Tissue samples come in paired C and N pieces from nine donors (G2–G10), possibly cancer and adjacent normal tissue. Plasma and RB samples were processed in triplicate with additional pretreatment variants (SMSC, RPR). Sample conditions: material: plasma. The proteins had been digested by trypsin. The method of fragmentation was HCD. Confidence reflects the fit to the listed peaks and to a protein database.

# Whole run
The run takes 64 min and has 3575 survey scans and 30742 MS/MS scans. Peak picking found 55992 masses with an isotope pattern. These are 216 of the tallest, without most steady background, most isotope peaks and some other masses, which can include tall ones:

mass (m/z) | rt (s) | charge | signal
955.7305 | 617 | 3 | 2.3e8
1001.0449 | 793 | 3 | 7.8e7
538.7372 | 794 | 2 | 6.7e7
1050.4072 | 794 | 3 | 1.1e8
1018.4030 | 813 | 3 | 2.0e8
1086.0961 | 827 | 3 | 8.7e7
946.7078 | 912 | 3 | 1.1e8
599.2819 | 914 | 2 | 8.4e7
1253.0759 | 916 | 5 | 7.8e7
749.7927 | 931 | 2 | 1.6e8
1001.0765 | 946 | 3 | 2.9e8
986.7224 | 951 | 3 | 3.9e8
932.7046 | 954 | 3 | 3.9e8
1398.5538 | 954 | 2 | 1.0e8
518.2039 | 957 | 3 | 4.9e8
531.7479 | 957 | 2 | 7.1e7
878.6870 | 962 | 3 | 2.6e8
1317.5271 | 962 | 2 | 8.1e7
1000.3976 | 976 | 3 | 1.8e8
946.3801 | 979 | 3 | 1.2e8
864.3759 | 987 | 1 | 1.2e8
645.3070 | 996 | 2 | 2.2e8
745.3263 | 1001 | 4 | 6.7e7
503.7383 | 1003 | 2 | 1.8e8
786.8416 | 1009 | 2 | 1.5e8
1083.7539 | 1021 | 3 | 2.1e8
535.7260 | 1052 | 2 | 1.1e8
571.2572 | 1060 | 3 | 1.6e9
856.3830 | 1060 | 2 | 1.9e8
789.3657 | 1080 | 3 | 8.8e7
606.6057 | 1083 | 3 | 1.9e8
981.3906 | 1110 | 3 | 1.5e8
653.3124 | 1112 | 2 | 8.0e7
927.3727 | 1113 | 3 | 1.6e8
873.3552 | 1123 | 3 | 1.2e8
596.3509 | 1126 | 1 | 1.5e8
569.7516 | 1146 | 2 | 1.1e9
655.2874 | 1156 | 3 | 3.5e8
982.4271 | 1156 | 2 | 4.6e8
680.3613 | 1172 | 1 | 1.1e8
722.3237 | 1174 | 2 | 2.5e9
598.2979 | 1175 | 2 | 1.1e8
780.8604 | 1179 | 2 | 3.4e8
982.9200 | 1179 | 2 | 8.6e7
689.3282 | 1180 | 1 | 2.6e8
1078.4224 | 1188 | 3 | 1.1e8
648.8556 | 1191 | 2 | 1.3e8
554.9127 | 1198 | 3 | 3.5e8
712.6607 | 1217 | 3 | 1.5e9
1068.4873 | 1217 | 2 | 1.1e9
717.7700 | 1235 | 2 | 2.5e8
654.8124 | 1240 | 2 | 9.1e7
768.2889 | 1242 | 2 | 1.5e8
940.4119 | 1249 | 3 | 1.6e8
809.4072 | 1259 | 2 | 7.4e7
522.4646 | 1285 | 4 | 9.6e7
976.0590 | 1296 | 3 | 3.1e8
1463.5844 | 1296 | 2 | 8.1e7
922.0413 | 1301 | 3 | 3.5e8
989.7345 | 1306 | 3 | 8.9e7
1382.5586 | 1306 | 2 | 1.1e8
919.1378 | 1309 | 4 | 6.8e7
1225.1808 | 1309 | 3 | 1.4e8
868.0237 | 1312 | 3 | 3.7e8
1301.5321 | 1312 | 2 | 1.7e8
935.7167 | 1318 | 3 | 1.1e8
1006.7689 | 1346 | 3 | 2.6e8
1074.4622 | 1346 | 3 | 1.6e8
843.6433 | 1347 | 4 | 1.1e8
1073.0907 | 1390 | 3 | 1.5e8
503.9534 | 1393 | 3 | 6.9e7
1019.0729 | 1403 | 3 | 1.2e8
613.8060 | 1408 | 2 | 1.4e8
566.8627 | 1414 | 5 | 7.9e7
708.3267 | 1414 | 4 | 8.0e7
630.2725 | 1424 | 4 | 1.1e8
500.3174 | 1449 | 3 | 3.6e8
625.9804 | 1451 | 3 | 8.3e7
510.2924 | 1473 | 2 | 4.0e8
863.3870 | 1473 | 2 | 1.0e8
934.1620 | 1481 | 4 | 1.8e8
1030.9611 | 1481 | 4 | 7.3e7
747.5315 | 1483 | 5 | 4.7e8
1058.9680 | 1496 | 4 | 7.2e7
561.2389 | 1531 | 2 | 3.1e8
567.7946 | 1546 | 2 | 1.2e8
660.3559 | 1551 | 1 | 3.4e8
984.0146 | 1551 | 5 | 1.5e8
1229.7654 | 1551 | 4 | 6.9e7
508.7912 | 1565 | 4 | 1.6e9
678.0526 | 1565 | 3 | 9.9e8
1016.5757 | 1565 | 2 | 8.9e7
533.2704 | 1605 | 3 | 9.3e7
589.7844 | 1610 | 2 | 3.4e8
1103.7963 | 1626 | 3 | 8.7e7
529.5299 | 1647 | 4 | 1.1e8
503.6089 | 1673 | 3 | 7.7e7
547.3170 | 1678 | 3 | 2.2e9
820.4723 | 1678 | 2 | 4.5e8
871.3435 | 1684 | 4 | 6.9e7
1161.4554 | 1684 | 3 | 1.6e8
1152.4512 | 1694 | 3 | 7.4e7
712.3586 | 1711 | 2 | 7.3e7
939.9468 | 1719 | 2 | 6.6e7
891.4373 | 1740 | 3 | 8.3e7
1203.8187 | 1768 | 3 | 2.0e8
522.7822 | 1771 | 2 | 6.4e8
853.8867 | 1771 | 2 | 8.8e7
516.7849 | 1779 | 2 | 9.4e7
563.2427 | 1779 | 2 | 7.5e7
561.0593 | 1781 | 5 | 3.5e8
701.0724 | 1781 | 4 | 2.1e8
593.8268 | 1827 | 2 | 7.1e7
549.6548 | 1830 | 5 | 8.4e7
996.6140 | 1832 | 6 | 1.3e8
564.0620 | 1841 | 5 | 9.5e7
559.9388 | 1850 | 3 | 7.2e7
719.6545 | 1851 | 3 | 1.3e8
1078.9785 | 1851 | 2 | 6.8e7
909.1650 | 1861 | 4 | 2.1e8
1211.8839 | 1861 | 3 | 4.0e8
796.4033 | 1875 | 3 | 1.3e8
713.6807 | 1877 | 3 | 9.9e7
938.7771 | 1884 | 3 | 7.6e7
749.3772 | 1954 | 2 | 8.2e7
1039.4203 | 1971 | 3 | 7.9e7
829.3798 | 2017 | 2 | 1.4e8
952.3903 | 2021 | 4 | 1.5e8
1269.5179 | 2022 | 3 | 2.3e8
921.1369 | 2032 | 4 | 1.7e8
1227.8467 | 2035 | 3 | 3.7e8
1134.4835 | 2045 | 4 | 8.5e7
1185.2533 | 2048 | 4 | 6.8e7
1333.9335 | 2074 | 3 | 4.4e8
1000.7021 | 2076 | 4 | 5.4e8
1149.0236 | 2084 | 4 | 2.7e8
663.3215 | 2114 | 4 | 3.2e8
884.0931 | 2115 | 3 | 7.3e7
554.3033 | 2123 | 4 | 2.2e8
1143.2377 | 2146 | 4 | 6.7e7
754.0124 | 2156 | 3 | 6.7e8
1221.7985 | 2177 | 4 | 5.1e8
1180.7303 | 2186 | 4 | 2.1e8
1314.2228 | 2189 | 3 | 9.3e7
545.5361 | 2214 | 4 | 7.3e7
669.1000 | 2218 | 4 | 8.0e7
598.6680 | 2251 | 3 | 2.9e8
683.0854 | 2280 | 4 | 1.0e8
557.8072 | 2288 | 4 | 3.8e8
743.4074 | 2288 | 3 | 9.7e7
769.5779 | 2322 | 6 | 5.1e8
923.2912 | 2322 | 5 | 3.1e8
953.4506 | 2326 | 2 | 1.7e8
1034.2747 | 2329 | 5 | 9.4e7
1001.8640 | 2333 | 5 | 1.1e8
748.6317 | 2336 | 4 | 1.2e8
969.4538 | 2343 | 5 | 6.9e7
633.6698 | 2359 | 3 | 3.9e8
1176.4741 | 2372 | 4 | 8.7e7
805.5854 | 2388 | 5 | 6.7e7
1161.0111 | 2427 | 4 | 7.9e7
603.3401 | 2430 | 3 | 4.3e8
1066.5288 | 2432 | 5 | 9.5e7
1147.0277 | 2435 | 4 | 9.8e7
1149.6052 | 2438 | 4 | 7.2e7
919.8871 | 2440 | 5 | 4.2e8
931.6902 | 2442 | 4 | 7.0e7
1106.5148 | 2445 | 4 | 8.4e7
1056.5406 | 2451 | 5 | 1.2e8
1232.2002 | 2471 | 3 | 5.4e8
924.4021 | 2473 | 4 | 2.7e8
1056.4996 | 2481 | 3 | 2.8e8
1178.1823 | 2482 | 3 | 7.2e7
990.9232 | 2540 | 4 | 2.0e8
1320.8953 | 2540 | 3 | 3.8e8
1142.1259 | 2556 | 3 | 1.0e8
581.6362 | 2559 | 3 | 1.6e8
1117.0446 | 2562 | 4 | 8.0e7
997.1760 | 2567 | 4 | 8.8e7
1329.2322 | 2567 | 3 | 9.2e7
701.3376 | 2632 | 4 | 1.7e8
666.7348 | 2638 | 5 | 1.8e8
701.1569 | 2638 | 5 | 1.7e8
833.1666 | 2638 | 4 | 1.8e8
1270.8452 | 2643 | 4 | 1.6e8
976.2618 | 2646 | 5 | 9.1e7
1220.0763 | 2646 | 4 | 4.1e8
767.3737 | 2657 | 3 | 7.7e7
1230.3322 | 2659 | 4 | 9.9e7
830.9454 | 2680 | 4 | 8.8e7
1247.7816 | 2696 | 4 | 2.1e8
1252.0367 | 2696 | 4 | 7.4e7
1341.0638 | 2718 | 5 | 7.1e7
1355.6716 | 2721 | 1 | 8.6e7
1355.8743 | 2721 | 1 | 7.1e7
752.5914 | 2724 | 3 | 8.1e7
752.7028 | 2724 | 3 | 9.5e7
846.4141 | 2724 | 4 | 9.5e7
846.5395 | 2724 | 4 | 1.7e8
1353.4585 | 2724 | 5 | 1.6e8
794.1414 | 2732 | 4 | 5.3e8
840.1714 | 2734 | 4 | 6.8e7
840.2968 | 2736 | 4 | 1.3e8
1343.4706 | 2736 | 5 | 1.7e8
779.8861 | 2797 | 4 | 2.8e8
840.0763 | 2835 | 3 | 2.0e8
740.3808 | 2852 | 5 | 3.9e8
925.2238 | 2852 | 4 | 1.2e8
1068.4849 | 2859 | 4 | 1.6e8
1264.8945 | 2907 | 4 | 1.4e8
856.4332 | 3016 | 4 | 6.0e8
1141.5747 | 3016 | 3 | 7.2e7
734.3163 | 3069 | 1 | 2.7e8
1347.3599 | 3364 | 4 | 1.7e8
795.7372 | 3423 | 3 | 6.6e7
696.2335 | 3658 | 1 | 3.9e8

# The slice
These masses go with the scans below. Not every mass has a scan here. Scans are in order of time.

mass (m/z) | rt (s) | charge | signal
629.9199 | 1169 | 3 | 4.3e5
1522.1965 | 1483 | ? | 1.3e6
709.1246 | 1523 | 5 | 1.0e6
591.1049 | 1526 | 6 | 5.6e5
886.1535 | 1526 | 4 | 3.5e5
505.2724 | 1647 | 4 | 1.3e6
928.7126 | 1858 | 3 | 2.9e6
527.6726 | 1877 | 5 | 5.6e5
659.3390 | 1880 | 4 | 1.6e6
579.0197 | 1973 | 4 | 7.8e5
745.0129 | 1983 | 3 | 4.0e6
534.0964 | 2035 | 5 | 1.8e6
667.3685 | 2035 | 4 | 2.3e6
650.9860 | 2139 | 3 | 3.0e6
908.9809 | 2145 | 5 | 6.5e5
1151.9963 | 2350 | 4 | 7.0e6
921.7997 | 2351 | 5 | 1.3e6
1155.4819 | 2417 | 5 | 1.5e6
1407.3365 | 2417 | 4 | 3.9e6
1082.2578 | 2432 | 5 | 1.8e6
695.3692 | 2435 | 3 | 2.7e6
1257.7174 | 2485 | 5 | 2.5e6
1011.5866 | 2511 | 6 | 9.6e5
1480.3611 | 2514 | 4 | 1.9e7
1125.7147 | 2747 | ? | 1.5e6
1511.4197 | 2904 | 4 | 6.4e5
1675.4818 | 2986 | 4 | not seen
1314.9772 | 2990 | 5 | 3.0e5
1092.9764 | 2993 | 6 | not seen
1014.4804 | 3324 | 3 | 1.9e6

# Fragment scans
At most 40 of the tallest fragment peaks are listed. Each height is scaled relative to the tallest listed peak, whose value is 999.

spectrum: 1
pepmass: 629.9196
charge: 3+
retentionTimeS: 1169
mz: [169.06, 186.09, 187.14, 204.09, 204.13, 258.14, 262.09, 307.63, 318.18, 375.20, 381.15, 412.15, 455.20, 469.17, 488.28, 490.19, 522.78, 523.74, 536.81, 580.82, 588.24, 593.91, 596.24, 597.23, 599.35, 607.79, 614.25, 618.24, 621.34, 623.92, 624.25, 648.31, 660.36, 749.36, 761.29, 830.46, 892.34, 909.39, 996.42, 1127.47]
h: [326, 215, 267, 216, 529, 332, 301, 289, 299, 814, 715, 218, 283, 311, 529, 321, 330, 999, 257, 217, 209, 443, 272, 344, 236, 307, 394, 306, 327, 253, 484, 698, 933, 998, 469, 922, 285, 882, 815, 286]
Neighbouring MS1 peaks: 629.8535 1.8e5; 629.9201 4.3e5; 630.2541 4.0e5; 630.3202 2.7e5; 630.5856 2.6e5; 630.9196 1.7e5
Best match: QGENGQM[Oxidation]MSC[Carbamidomethyl]TC[Carbamidomethyl]LGNGK
Confidence: almost certain, 98%
Ions assigned: 169.06: b2-NH3, 186.09: b2, 204.13: y2, 262.09: int C[Carbamidomethyl]T, 318.18: y3, 375.20: y4, 412.15: b4-NH3, 455.20: y8++, 469.17: b5-NH3, 488.28: y5, 596.24: b6-H2O, 597.23: b6-NH3, 614.25: b6, 623.92: precursor-H2O+++, 624.25: precursor-NH3+++, 648.31: y6, 749.36: y7, 761.29: b7, 909.39: y8, 996.42: y9, 1127.47: y10

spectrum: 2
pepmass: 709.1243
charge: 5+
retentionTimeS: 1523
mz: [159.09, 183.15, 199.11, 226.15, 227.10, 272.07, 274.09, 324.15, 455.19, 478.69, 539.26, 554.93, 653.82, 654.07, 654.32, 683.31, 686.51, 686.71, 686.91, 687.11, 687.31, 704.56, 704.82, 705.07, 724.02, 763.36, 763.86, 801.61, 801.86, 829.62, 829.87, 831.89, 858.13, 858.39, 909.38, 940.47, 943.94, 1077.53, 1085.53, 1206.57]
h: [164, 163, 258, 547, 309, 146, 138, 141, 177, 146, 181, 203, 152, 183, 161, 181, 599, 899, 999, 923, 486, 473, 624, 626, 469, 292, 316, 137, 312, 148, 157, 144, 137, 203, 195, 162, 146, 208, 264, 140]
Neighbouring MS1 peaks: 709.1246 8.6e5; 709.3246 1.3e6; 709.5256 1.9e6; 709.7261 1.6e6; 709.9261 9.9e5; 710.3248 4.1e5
Best match: LPEC[Carbamidomethyl]EADDGC[Carbamidomethyl]PKPPEIAHGYVEHSVRYQC[Carbamidomethyl]K
Confidence: about even, 60%
Ions assigned: 183.15: a2, 539.26: y8++, 554.93: y13+++, 686.51: y29^5, 686.71: y29^5 isotope, 686.91: y29^5 2nd isotope, 687.11: y29^5 3rd isotope, 724.02: y18+++, 763.36: y12++, 763.86: y12++ isotope, 831.89: y13++, 940.47: y7, 1077.53: y8, 1085.53: y18++, 1206.57: y9

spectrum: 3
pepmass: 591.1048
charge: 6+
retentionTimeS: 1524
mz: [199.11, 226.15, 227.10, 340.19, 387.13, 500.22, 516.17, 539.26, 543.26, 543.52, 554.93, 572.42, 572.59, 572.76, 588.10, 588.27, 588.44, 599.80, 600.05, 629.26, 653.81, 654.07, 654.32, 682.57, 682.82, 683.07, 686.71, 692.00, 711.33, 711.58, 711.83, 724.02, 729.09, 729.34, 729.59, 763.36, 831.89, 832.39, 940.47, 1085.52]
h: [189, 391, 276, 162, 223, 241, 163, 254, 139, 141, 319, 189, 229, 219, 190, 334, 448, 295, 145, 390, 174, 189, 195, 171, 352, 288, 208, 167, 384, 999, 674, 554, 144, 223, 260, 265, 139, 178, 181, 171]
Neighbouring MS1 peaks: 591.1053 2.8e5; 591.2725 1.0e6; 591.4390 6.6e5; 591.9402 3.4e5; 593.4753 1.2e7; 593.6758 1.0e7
Best match: LPEC[Carbamidomethyl]EADDGC[Carbamidomethyl]PKPPEIAHGYVEHSVRYQC[Carbamidomethyl]K
Confidence: highly likely, 90%
Ions assigned: 340.19: b3, 387.13: int PEC[Carbamidomethyl], 500.22: b4, 516.17: int PEC[Carbamidomethyl]E, 539.26: y8++, 554.93: y13+++, 588.10: precursor-H2O^6, 588.27: precursor-NH3^6, 588.44: precursor-NH3^6 isotope, 629.26: b5, 724.02: y18+++, 763.36: y12++, 831.89: y13++, 832.39: y13++ isotope, 940.47: y7, 1085.52: y18++

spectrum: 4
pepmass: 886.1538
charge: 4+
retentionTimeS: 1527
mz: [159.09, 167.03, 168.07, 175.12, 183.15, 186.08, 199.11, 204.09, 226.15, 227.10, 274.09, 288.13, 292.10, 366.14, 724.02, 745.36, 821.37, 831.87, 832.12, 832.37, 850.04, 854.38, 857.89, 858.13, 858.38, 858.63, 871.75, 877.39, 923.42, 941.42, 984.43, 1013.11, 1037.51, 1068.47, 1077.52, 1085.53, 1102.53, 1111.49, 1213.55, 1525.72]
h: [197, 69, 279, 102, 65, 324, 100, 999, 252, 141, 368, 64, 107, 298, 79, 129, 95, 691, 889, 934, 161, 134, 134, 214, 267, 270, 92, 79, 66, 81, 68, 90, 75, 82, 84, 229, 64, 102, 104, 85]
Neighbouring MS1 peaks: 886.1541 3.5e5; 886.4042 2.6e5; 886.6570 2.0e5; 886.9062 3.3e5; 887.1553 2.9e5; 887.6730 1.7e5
Best match: LPEC[Carbamidomethyl]EADDGC[Carbamidomethyl]PKPPEIAHGYVEHSVRYQC[Carbamidomethyl]K
Confidence: about even, 60%
Ions assigned: 183.15: a2, 724.02: y18+++, 857.89: y29++++, 858.13: y29++++ isotope, 858.38: y29++++ 2nd isotope, 858.63: y29++++ 3rd isotope, 1077.52: y8, 1085.53: y18++, 1525.72: y12

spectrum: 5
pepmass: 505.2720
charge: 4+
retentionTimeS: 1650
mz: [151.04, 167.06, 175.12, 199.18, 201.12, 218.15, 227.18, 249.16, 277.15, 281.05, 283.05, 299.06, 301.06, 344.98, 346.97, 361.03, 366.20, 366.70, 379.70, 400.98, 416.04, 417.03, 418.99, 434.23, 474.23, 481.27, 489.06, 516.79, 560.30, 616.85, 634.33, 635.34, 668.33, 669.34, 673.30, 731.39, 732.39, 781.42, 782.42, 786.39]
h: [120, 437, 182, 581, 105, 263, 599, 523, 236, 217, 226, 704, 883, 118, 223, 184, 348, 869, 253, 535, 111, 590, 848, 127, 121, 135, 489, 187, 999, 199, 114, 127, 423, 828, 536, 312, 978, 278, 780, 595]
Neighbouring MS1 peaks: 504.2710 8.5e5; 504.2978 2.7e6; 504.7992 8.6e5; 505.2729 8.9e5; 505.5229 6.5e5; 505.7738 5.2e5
Best match: TWRNDLISATKTQVADAK
Confidence: highly likely, 90%
Ions assigned: 201.12: y2-NH3, 218.15: y2, 366.70: y7++, 481.27: y9++, 516.79: y10++, 560.30: y11++, 616.85: y12++, 635.34: b11-NH3++, 673.30: b5, 732.39: y7, 786.39: b6

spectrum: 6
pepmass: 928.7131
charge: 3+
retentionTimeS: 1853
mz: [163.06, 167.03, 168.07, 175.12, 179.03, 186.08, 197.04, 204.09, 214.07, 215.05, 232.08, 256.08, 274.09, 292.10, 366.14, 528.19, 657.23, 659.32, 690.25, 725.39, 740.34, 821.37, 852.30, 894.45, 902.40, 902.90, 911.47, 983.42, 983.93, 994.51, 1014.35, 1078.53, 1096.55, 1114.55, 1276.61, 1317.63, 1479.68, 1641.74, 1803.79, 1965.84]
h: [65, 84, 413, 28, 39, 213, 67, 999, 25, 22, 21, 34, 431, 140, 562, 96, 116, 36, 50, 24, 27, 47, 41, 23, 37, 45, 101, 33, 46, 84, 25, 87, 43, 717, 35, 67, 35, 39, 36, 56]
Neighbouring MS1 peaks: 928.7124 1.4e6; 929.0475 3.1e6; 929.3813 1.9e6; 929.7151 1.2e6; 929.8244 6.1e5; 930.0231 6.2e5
Best match: none found

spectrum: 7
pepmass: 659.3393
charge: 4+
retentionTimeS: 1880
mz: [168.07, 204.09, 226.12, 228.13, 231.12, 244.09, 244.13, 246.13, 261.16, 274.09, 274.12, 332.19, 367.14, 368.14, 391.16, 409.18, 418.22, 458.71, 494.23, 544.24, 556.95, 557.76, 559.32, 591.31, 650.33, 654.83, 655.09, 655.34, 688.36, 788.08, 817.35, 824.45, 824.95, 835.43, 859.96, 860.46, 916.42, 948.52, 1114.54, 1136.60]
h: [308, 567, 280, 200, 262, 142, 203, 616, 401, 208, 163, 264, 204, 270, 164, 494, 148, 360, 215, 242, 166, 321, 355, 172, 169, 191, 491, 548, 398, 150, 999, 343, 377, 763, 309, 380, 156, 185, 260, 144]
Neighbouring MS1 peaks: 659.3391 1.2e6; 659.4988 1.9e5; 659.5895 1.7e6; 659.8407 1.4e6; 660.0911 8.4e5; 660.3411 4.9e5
Best match: C[Carbamidomethyl]LKDGAGDVAFVKHSTIFENLANK
Confidence: highly likely, 90%
Ions assigned: 228.13: int NL, 244.09: int EN, 244.13: y2-NH3, 246.13: a2, 261.16: y2, 274.12: b2, 332.19: y3, 391.16: int FEN, 409.18: b8++, 418.22: y7++, 458.71: b9++, 494.23: b10++, 559.32: y5, 654.83: precursor-H2O++++, 655.09: precursor-NH3++++, 655.34: precursor-NH3++++ isotope, 688.36: y6, 817.35: b8, 824.45: y14++, 824.95: y14++ isotope, 835.43: y7, 859.96: y15++, 860.46: y15++ isotope, 916.42: b9, 948.52: y8, 1136.60: y10

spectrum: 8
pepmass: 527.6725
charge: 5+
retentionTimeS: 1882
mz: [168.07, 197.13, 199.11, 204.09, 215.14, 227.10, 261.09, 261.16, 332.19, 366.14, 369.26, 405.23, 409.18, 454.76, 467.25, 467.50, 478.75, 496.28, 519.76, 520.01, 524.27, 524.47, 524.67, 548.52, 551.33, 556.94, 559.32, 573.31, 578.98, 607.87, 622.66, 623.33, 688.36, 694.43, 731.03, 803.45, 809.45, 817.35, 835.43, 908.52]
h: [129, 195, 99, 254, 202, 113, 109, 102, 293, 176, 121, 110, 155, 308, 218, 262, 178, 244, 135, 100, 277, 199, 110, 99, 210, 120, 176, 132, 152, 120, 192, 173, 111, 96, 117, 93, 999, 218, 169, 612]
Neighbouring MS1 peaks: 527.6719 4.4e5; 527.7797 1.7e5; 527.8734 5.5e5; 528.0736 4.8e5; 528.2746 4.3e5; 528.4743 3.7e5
The same neutral mass as scan 7, at another charge and at about the same time. The peaks in common include that scan's b8, b8++, y2, y3, y5, y6 and y7.
Best match: C[Carbamidomethyl]LKDGAGDVAFVKHSTIFENLANK
Confidence: highly likely, 90%
Ions assigned: 261.16: y2, 332.19: y3, 409.18: b8++, 524.27: precursor-NH3^5, 524.47: precursor-NH3^5 isotope, 524.67: precursor-NH3^5 2nd isotope, 559.32: y5, 688.36: y6, 817.35: b8, 835.43: y7

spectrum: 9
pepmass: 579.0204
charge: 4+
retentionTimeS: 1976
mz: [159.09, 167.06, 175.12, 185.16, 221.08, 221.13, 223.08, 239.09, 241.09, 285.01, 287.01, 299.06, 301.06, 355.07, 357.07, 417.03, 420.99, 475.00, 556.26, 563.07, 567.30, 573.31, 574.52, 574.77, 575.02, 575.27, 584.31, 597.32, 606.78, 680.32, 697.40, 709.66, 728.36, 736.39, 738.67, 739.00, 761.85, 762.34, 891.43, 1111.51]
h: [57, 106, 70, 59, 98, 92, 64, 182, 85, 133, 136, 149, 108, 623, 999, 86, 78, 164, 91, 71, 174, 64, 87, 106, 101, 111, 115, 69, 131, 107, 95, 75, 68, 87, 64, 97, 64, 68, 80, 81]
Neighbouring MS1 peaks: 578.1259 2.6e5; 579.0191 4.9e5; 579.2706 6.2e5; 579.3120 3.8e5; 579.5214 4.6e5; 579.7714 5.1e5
Best match: VSC[Carbamidomethyl]KASGYTFTGYYMHWVR
Confidence: almost certain, 99%
Ions assigned: 159.09: imm. W, 175.12: y1, 556.26: y8++, 574.52: precursor-H2O++++, 574.77: precursor-NH3++++, 575.02: precursor-NH3++++ isotope, 575.27: precursor-NH3++++ 2nd isotope, 597.32: y4, 606.78: y9++, 680.32: y10++, 709.66: y17+++, 728.36: y5, 738.67: y18+++, 739.00: y18+++ isotope, 891.43: y6, 1111.51: y8

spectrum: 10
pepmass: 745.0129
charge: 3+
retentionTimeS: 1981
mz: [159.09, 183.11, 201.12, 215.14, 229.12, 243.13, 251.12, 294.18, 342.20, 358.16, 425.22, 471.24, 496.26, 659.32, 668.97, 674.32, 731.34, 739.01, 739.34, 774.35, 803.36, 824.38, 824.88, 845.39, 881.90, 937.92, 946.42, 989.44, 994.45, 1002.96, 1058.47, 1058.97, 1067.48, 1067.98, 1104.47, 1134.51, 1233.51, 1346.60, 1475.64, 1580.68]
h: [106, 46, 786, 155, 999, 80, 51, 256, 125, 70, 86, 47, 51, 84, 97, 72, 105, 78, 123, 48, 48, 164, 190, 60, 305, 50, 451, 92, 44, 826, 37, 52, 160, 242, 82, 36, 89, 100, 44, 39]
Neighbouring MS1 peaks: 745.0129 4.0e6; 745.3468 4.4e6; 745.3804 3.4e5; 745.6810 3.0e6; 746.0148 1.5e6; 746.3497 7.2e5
Best match: VELEDWNGRTSTADYAMFK
Confidence: almost certain, 99%
Ions assigned: 159.09: imm. W, 201.12: a2, 215.14: int EL-CO, 229.12: b2, 243.13: int EL, 294.18: y2, 342.20: b3, 358.16: int LED, 425.22: y3, 471.24: b4, 496.26: y4, 659.32: y5, 668.97: y17+++, 674.32: y12++, 731.34: y13++, 739.01: precursor-H2O+++, 739.34: precursor-NH3+++, 774.35: y6, 824.38: y14++, 824.88: y14++ isotope, 845.39: y7, 881.90: y15++, 994.45: y17-NH3++, 1002.96: y17++, 1058.47: y18-H2O++, 1058.97: y18-NH3++, 1067.48: y18++, 1067.98: y18++ isotope, 1134.51: y10

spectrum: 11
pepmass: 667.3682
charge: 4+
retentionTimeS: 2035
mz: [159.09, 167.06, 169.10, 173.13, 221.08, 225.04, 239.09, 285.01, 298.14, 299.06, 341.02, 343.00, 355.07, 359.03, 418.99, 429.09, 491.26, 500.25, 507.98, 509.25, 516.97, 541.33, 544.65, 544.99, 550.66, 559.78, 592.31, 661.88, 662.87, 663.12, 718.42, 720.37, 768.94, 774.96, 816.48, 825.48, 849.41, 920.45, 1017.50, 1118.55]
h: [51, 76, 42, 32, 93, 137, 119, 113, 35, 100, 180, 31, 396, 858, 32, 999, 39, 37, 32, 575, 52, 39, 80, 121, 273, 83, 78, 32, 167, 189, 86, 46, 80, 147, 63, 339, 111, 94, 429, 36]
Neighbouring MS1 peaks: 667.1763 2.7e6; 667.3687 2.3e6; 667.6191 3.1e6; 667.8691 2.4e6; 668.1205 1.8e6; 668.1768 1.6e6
Best match: KSISAALEHKVSALLTPAEQTGTWK
Confidence: highly likely, 90%
Ions assigned: 159.09: imm. W, 169.10: int PA, 298.14: int PAE, 491.26: y4, 500.25: y9-H2O++, 509.25: y9++, 516.97: b15+++, 550.66: b16+++, 559.78: y10++, 592.31: y5, 661.88: b13++, 662.87: precursor-H2O++++, 663.12: precursor-NH3++++, 718.42: b14++, 720.37: y6, 774.96: b15++, 816.48: b16-H2O++, 825.48: b16++, 849.41: y7, 920.45: y8, 1017.50: y9, 1118.55: y10

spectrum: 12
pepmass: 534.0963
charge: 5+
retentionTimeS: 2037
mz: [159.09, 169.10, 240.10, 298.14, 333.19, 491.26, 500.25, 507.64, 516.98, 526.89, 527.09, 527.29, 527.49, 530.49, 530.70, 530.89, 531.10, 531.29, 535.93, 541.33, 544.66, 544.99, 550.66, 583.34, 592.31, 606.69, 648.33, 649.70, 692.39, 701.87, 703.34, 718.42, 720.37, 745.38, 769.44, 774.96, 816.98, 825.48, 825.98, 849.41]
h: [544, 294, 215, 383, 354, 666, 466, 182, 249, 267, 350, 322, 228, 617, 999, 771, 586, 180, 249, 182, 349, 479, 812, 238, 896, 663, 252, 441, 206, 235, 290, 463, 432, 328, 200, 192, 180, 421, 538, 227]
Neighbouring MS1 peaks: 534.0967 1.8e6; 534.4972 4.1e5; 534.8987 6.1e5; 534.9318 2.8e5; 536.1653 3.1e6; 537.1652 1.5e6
Same neutral mass as scan 11, at another charge and at about the same time. The peaks in common include scan 11's b15++, b15+++, b16++, b16+++, y4, y5, y6 and y7.
Best match: KSISAALEHKVSALLTPAEQTGTWK
Confidence: highly likely, 90%
Ions assigned: 159.09: imm. W, 169.10: int PA, 298.14: int PAE, 333.19: y2, 491.26: y4, 500.25: y9-H2O++, 516.98: b15+++, 530.49: precursor-H2O^5, 530.70: precursor-NH3^5, 530.89: precursor-NH3^5 isotope, 531.10: precursor-NH3^5 2nd isotope, 531.29: precursor-NH3^5 3rd isotope, 550.66: b16+++, 592.31: y5, 606.69: b18+++, 649.70: b19+++, 692.39: b20+++, 703.34: y6-NH3, 718.42: b14++, 720.37: y6, 774.96: b15++, 825.48: b16++, 825.98: b16++ isotope, 849.41: y7

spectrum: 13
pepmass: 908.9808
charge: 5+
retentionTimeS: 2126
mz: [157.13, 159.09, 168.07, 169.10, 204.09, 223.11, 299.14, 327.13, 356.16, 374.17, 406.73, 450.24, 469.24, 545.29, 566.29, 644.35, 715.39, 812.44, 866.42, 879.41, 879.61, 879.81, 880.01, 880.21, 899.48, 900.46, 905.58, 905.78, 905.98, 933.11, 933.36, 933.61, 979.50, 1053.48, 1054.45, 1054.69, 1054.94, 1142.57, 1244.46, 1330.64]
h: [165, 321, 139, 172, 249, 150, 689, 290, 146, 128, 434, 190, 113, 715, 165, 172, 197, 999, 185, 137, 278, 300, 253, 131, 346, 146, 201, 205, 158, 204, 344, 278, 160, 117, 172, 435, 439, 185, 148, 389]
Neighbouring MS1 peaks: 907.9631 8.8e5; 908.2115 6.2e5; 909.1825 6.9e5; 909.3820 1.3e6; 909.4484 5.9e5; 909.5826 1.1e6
Best match: YYSYYC[Carbamidomethyl]DEHFETPSGSYWDHIH[Carbamidomethyl]C[Carbamidomethyl]TQDGWSPAVPC[Carbamidomethyl]LR
Confidence: less likely, 10%
Lower-ranked matches: YYSYYC[Carbamidomethyl]DEH[Carbamidomethyl]FETPSGSYWDHIHC[Carbamidomethyl]TQDGWSPAVPC[Carbamidomethyl]LR (less likely, 10%); YYSYYC[Carbamidomethyl]DEHFETPSGSYWDH[Carbamidomethyl]IHC[Carbamidomethyl]TQDGWSPAVPC[Carbamidomethyl]LR (less likely, 10%)
Ions assigned for the first candidate: 159.09: imm. W, 169.10: int PA, 299.14: a2, 327.13: b2, 406.73: y7++, 450.24: y8++, 545.29: y4, 644.35: y5, 715.39: y6, 812.44: y7, 899.48: y8, 905.58: precursor-NH3^5, 905.78: precursor-NH3^5 isotope, 905.98: precursor-NH3^5 2nd isotope, 1142.57: y10

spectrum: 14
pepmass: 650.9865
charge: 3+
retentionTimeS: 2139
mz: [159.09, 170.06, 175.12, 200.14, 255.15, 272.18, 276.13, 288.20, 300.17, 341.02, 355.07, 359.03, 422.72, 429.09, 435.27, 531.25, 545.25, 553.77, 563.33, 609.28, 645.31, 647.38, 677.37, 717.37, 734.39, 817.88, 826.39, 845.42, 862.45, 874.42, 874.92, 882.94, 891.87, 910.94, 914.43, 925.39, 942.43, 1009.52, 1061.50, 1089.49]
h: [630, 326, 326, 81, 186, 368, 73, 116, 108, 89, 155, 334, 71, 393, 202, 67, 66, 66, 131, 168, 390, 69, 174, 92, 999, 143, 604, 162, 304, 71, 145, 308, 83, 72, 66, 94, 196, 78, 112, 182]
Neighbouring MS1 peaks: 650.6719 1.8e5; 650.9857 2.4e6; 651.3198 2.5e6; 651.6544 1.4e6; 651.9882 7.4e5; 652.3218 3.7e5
Best match: WLGRYYCFQGNQFLR
Confidence: almost certain, 99%
Ions assigned: 159.09: imm. W, 175.12: y1, 272.18: a2, 276.13: int FQ, 288.20: y2, 300.17: b2, 435.27: y3, 545.25: b8++, 563.33: y4, 609.28: b9++, 645.31: precursor-NH3+++, 677.37: y5, 717.37: y6-NH3, 734.39: y6, 817.88: y13-NH3++, 826.39: y13++, 845.42: y7-NH3, 862.45: y7, 874.42: y14-NH3++, 874.92: y14-NH3++ isotope, 882.94: y14++, 914.43: a7, 925.39: b7-NH3, 942.43: b7, 1009.52: y8, 1061.50: a8, 1089.49: b8

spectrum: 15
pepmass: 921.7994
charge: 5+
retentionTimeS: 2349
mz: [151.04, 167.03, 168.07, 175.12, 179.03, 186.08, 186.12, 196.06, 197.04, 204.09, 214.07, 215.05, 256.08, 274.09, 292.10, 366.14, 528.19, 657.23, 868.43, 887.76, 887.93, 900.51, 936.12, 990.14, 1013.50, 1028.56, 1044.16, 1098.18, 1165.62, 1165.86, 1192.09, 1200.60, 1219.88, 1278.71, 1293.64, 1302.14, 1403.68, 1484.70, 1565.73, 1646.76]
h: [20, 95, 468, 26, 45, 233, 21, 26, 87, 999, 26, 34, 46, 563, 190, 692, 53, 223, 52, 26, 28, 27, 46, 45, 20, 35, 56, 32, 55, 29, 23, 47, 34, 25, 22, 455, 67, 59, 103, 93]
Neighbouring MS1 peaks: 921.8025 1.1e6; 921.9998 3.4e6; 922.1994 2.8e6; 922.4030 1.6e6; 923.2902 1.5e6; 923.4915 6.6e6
Best match: FN[Glycan:HexNAc4Hex5NeuAc2]LTETSEAEIHQSFQHLLR
Confidence: highly likely, 90%
Ions assigned: 168.07: oxonium HexNAc-2H2O, 175.12: y1, 186.08: oxonium HexNAc-H2O, 204.09: oxonium HexNAc, 274.09: oxonium NeuAc-H2O, 292.10: oxonium NeuAc, 366.14: oxonium HexHexNAc, 528.19: oxonium Hex2HexNAc, 657.23: oxonium HexHexNAcNeuAc, 868.43: Y1+++, 900.51: y7, 936.12: Y2+++, 990.14: Y3+++, 1013.50: y17++, 1028.56: y8, 1044.16: Y4+++, 1098.18: Y5+++, 1165.62: y9, 1200.60: Y0++, 1278.71: y10, 1302.14: Y1++, 1403.68: Y2++, 1484.70: Y3++, 1565.73: Y4++, 1646.76: Y5++

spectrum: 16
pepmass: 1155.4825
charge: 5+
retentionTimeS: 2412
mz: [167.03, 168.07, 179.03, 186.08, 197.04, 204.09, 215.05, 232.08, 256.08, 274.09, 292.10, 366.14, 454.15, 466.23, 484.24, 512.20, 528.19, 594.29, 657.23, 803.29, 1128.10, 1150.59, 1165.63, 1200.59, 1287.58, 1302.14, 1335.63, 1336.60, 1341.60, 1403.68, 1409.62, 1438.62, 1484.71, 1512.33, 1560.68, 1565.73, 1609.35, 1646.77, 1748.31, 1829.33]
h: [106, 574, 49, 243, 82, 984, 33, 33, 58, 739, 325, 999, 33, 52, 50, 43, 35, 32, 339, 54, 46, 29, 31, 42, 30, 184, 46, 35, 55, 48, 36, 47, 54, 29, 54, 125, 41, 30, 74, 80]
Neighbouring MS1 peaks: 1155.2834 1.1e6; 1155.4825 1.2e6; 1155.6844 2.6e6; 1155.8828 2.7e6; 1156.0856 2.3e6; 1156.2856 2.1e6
Best match: unassigned

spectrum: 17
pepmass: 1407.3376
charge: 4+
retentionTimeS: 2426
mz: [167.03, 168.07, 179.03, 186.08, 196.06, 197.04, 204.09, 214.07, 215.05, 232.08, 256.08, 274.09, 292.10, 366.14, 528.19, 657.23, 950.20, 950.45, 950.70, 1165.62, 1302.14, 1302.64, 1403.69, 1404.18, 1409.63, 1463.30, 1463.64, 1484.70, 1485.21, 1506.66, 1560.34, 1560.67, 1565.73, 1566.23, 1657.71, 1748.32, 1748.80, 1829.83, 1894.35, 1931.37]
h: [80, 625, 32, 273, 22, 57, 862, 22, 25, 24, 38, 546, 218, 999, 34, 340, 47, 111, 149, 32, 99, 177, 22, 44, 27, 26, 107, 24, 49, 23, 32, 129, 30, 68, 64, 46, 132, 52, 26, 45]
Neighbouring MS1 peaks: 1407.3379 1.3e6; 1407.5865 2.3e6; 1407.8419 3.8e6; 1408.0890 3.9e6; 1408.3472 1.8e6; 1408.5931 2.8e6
Best match: none found

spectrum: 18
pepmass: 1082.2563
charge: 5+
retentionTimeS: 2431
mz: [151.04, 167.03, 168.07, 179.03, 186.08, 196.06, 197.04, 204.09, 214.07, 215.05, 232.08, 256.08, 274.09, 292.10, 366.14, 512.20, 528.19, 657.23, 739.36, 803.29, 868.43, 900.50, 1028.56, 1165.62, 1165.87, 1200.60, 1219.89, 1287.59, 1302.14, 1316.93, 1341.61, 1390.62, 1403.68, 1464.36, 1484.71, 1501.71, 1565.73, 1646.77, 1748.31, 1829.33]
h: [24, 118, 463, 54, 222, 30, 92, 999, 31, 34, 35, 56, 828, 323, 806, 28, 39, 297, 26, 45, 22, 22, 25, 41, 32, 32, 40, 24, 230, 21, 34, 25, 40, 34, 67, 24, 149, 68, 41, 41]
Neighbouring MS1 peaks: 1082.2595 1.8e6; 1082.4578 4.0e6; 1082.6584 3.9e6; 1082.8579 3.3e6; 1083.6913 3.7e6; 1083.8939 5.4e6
Best match: none found

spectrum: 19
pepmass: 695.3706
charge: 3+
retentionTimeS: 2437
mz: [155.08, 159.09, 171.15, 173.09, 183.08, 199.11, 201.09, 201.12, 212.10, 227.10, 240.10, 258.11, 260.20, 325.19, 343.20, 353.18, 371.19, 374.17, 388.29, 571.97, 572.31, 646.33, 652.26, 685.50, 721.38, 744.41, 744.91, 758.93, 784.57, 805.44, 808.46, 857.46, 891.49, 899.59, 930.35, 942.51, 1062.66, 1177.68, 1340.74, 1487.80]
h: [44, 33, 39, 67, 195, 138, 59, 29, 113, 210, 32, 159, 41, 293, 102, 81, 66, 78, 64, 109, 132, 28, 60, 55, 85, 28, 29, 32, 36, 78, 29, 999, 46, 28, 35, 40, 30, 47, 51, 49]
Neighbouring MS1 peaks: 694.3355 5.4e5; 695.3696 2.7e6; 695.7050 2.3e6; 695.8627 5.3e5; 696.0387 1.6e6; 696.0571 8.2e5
Best match: EAGIPEFYDYDVALIKLK
Confidence: almost certain, 99%
Ions assigned: 173.09: a2, 183.08: b2-H2O, 199.11: int PE-CO, 201.09: b2, 227.10: int PE, 240.10: b3-H2O, 258.11: b3, 260.20: y2, 343.20: a4, 353.18: b4-H2O, 371.19: b4, 374.17: int PEF, 388.29: y3, 652.26: int PEFYD, 685.50: y6, 744.41: y12++, 744.91: y12++ isotope, 784.57: y7, 857.46: y14++, 899.59: y8, 942.51: y16++, 1062.66: y9, 1177.68: y10, 1340.74: y11, 1487.80: y12

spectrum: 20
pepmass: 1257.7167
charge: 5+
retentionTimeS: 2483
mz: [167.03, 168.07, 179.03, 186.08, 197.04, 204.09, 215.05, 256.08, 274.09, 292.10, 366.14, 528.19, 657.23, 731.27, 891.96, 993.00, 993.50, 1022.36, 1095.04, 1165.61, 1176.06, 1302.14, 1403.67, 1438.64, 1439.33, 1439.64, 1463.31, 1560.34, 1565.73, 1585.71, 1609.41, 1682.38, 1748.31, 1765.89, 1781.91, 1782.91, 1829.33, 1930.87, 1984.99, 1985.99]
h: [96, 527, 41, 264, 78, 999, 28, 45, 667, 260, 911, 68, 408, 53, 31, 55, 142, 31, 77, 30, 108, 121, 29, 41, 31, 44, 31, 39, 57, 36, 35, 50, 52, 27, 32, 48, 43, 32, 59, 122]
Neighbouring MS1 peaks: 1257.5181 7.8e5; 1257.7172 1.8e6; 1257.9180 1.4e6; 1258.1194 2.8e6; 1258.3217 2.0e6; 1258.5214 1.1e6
Best match: not identified

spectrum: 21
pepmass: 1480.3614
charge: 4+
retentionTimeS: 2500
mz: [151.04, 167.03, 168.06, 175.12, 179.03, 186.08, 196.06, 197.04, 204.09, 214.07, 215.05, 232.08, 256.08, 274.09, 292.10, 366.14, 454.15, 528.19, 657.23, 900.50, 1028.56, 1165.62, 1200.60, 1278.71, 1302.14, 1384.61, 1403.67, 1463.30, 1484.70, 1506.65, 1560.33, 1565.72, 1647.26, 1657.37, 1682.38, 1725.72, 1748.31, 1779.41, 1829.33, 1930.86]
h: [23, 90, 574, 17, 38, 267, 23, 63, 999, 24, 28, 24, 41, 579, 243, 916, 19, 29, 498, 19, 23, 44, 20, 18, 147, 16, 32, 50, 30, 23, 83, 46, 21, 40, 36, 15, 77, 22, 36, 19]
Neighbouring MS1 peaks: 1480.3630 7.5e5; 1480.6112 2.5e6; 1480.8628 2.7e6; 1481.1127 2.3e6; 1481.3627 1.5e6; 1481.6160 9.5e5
Best match: FN[Glycan:HexNAc6Hex7NeuAc4]LTETSEAEIHQSFQHLLR with an M+1 precursor
Confidence: highly likely, 90%
Ions assigned: 168.06: oxonium HexNAc-2H2O, 175.12: y1, 186.08: oxonium HexNAc-H2O, 204.09: oxonium HexNAc, 274.09: oxonium NeuAc-H2O, 292.10: oxonium NeuAc, 366.14: oxonium HexHexNAc, 528.19: oxonium Hex2HexNAc, 657.23: oxonium HexHexNAcNeuAc, 900.50: y7, 1028.56: y8, 1165.62: y9, 1200.60: Y0++, 1278.71: y10, 1302.14: Y1++, 1403.67: Y2++, 1484.70: Y3++, 1565.72: Y4++

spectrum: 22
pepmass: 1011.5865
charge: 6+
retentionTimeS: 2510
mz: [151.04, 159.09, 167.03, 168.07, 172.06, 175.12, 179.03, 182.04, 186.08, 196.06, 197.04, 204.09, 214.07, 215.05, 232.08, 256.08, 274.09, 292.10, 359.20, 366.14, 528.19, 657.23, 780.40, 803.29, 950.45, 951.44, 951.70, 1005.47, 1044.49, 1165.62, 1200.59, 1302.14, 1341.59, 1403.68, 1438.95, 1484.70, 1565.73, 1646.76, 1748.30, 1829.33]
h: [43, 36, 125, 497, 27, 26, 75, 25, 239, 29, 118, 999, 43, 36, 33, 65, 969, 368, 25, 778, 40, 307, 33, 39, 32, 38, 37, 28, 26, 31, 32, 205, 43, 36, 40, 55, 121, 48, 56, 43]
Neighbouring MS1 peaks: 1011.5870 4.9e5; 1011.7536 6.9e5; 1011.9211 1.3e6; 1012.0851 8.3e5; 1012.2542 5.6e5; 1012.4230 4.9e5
Best match: unassigned

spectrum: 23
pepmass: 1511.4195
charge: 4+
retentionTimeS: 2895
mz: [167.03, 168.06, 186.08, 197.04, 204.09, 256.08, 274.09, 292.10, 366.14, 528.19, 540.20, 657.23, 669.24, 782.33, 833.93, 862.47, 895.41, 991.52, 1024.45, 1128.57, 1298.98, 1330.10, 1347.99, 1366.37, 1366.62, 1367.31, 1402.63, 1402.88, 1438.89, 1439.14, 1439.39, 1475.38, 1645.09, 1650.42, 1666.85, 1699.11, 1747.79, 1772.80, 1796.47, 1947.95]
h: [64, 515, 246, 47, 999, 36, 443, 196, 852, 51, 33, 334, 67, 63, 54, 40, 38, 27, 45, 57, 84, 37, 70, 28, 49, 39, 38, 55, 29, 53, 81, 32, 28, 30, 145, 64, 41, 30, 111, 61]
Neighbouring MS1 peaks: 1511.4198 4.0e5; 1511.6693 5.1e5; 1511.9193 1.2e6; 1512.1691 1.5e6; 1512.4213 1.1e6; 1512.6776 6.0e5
Best match: no confident match

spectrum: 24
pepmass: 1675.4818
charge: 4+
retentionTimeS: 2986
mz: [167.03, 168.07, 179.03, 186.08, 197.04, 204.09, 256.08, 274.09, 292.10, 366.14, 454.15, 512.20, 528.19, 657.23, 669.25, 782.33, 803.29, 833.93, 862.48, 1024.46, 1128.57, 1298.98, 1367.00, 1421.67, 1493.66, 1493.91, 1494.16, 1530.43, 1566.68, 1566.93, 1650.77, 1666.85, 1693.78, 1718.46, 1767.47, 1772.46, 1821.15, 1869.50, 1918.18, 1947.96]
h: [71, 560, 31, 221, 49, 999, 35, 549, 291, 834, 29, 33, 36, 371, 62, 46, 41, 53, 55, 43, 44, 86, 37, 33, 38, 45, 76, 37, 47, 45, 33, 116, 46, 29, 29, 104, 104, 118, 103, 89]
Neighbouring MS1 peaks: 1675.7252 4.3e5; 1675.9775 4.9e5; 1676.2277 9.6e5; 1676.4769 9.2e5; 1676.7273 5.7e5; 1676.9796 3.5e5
Best match: unknown

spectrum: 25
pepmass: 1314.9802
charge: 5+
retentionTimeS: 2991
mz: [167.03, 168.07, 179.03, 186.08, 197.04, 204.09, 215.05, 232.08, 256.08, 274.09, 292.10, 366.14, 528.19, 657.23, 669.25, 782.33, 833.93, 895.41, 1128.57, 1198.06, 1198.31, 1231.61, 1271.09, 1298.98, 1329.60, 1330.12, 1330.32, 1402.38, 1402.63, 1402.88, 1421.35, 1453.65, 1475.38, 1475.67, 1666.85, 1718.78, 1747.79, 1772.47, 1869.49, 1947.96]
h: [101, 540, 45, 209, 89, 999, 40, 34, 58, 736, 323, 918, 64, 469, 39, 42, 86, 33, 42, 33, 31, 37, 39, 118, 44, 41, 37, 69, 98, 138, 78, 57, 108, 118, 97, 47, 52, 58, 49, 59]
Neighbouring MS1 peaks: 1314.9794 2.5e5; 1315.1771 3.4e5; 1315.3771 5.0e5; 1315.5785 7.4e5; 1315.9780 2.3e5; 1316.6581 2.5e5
Best match: no peptide assigned

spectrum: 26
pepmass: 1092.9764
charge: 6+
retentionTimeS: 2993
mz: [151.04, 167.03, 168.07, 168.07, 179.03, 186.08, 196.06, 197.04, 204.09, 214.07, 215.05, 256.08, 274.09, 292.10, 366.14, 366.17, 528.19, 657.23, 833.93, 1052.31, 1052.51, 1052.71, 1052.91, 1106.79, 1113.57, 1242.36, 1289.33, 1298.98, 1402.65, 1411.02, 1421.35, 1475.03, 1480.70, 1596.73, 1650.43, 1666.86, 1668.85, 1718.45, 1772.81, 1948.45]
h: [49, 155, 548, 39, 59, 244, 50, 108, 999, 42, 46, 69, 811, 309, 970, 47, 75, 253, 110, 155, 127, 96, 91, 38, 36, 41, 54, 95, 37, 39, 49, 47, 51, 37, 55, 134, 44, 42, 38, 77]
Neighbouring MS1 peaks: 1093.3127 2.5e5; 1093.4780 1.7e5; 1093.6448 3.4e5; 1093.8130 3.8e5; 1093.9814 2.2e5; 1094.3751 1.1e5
Best match: unknown

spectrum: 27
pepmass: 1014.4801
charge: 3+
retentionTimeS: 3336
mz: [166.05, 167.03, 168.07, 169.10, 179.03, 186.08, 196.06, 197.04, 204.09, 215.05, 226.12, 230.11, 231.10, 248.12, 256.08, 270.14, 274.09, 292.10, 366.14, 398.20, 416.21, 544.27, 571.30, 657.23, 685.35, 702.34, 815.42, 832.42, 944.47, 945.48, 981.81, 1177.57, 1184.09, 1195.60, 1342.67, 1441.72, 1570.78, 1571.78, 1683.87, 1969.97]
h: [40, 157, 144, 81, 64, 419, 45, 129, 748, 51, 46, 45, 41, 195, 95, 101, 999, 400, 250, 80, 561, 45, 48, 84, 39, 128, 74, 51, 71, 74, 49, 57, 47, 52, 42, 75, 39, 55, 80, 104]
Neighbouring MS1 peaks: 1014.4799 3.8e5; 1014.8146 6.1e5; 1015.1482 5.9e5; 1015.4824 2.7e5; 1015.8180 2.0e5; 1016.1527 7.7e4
Best match: unidentified

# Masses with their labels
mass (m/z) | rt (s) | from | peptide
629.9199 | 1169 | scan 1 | QGENGQM[Oxidation]MSC[Carbamidomethyl]TC[Carbamidomethyl]LGNGK
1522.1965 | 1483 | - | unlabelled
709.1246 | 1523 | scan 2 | LPEC[Carbamidomethyl]EADDGC[Carbamidomethyl]PKPPEIAHGYVEHSVRYQC[Carbamidomethyl]K (uncertain)
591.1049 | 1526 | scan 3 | LPEC[Carbamidomethyl]EADDGC[Carbamidomethyl]PKPPEIAHGYVEHSVRYQC[Carbamidomethyl]K
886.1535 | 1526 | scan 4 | LPEC[Carbamidomethyl]EADDGC[Carbamidomethyl]PKPPEIAHGYVEHSVRYQC[Carbamidomethyl]K (uncertain)
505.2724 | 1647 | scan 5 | TWRNDLISATKTQVADAK
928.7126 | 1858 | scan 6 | unlabelled
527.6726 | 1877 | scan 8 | C[Carbamidomethyl]LKDGAGDVAFVKHSTIFENLANK
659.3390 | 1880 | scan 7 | C[Carbamidomethyl]LKDGAGDVAFVKHSTIFENLANK
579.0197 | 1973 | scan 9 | VSC[Carbamidomethyl]KASGYTFTGYYMHWVR
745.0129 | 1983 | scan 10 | VELEDWNGRTSTADYAMFK
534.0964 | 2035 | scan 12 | KSISAALEHKVSALLTPAEQTGTWK
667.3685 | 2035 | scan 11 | KSISAALEHKVSALLTPAEQTGTWK
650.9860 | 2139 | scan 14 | WLGRYYCFQGNQFLR
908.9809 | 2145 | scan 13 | YYSYYC[Carbamidomethyl]DEHFETPSGSYWDHIH[Carbamidomethyl]C[Carbamidomethyl]TQDGWSPAVPC[Carbamidomethyl]LR (only a guess)
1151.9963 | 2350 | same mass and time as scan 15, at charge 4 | FN[Glycan:HexNAc4Hex5NeuAc2]LTETSEAEIHQSFQHLLR
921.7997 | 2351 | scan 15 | FN[Glycan:HexNAc4Hex5NeuAc2]LTETSEAEIHQSFQHLLR
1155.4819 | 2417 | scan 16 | unlabelled
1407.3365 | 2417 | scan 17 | unlabelled
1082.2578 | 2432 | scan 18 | unlabelled
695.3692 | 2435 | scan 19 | EAGIPEFYDYDVALIKLK
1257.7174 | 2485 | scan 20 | unlabelled
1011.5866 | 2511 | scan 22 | unlabelled
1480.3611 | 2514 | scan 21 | FN[Glycan:HexNAc6Hex7NeuAc4]LTETSEAEIHQSFQHLLR with an M+1 precursor
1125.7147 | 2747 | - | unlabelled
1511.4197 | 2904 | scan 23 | unlabelled
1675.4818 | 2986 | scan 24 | unlabelled
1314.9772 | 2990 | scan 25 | unlabelled
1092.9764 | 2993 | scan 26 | unlabelled
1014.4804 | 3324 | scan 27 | unlabelled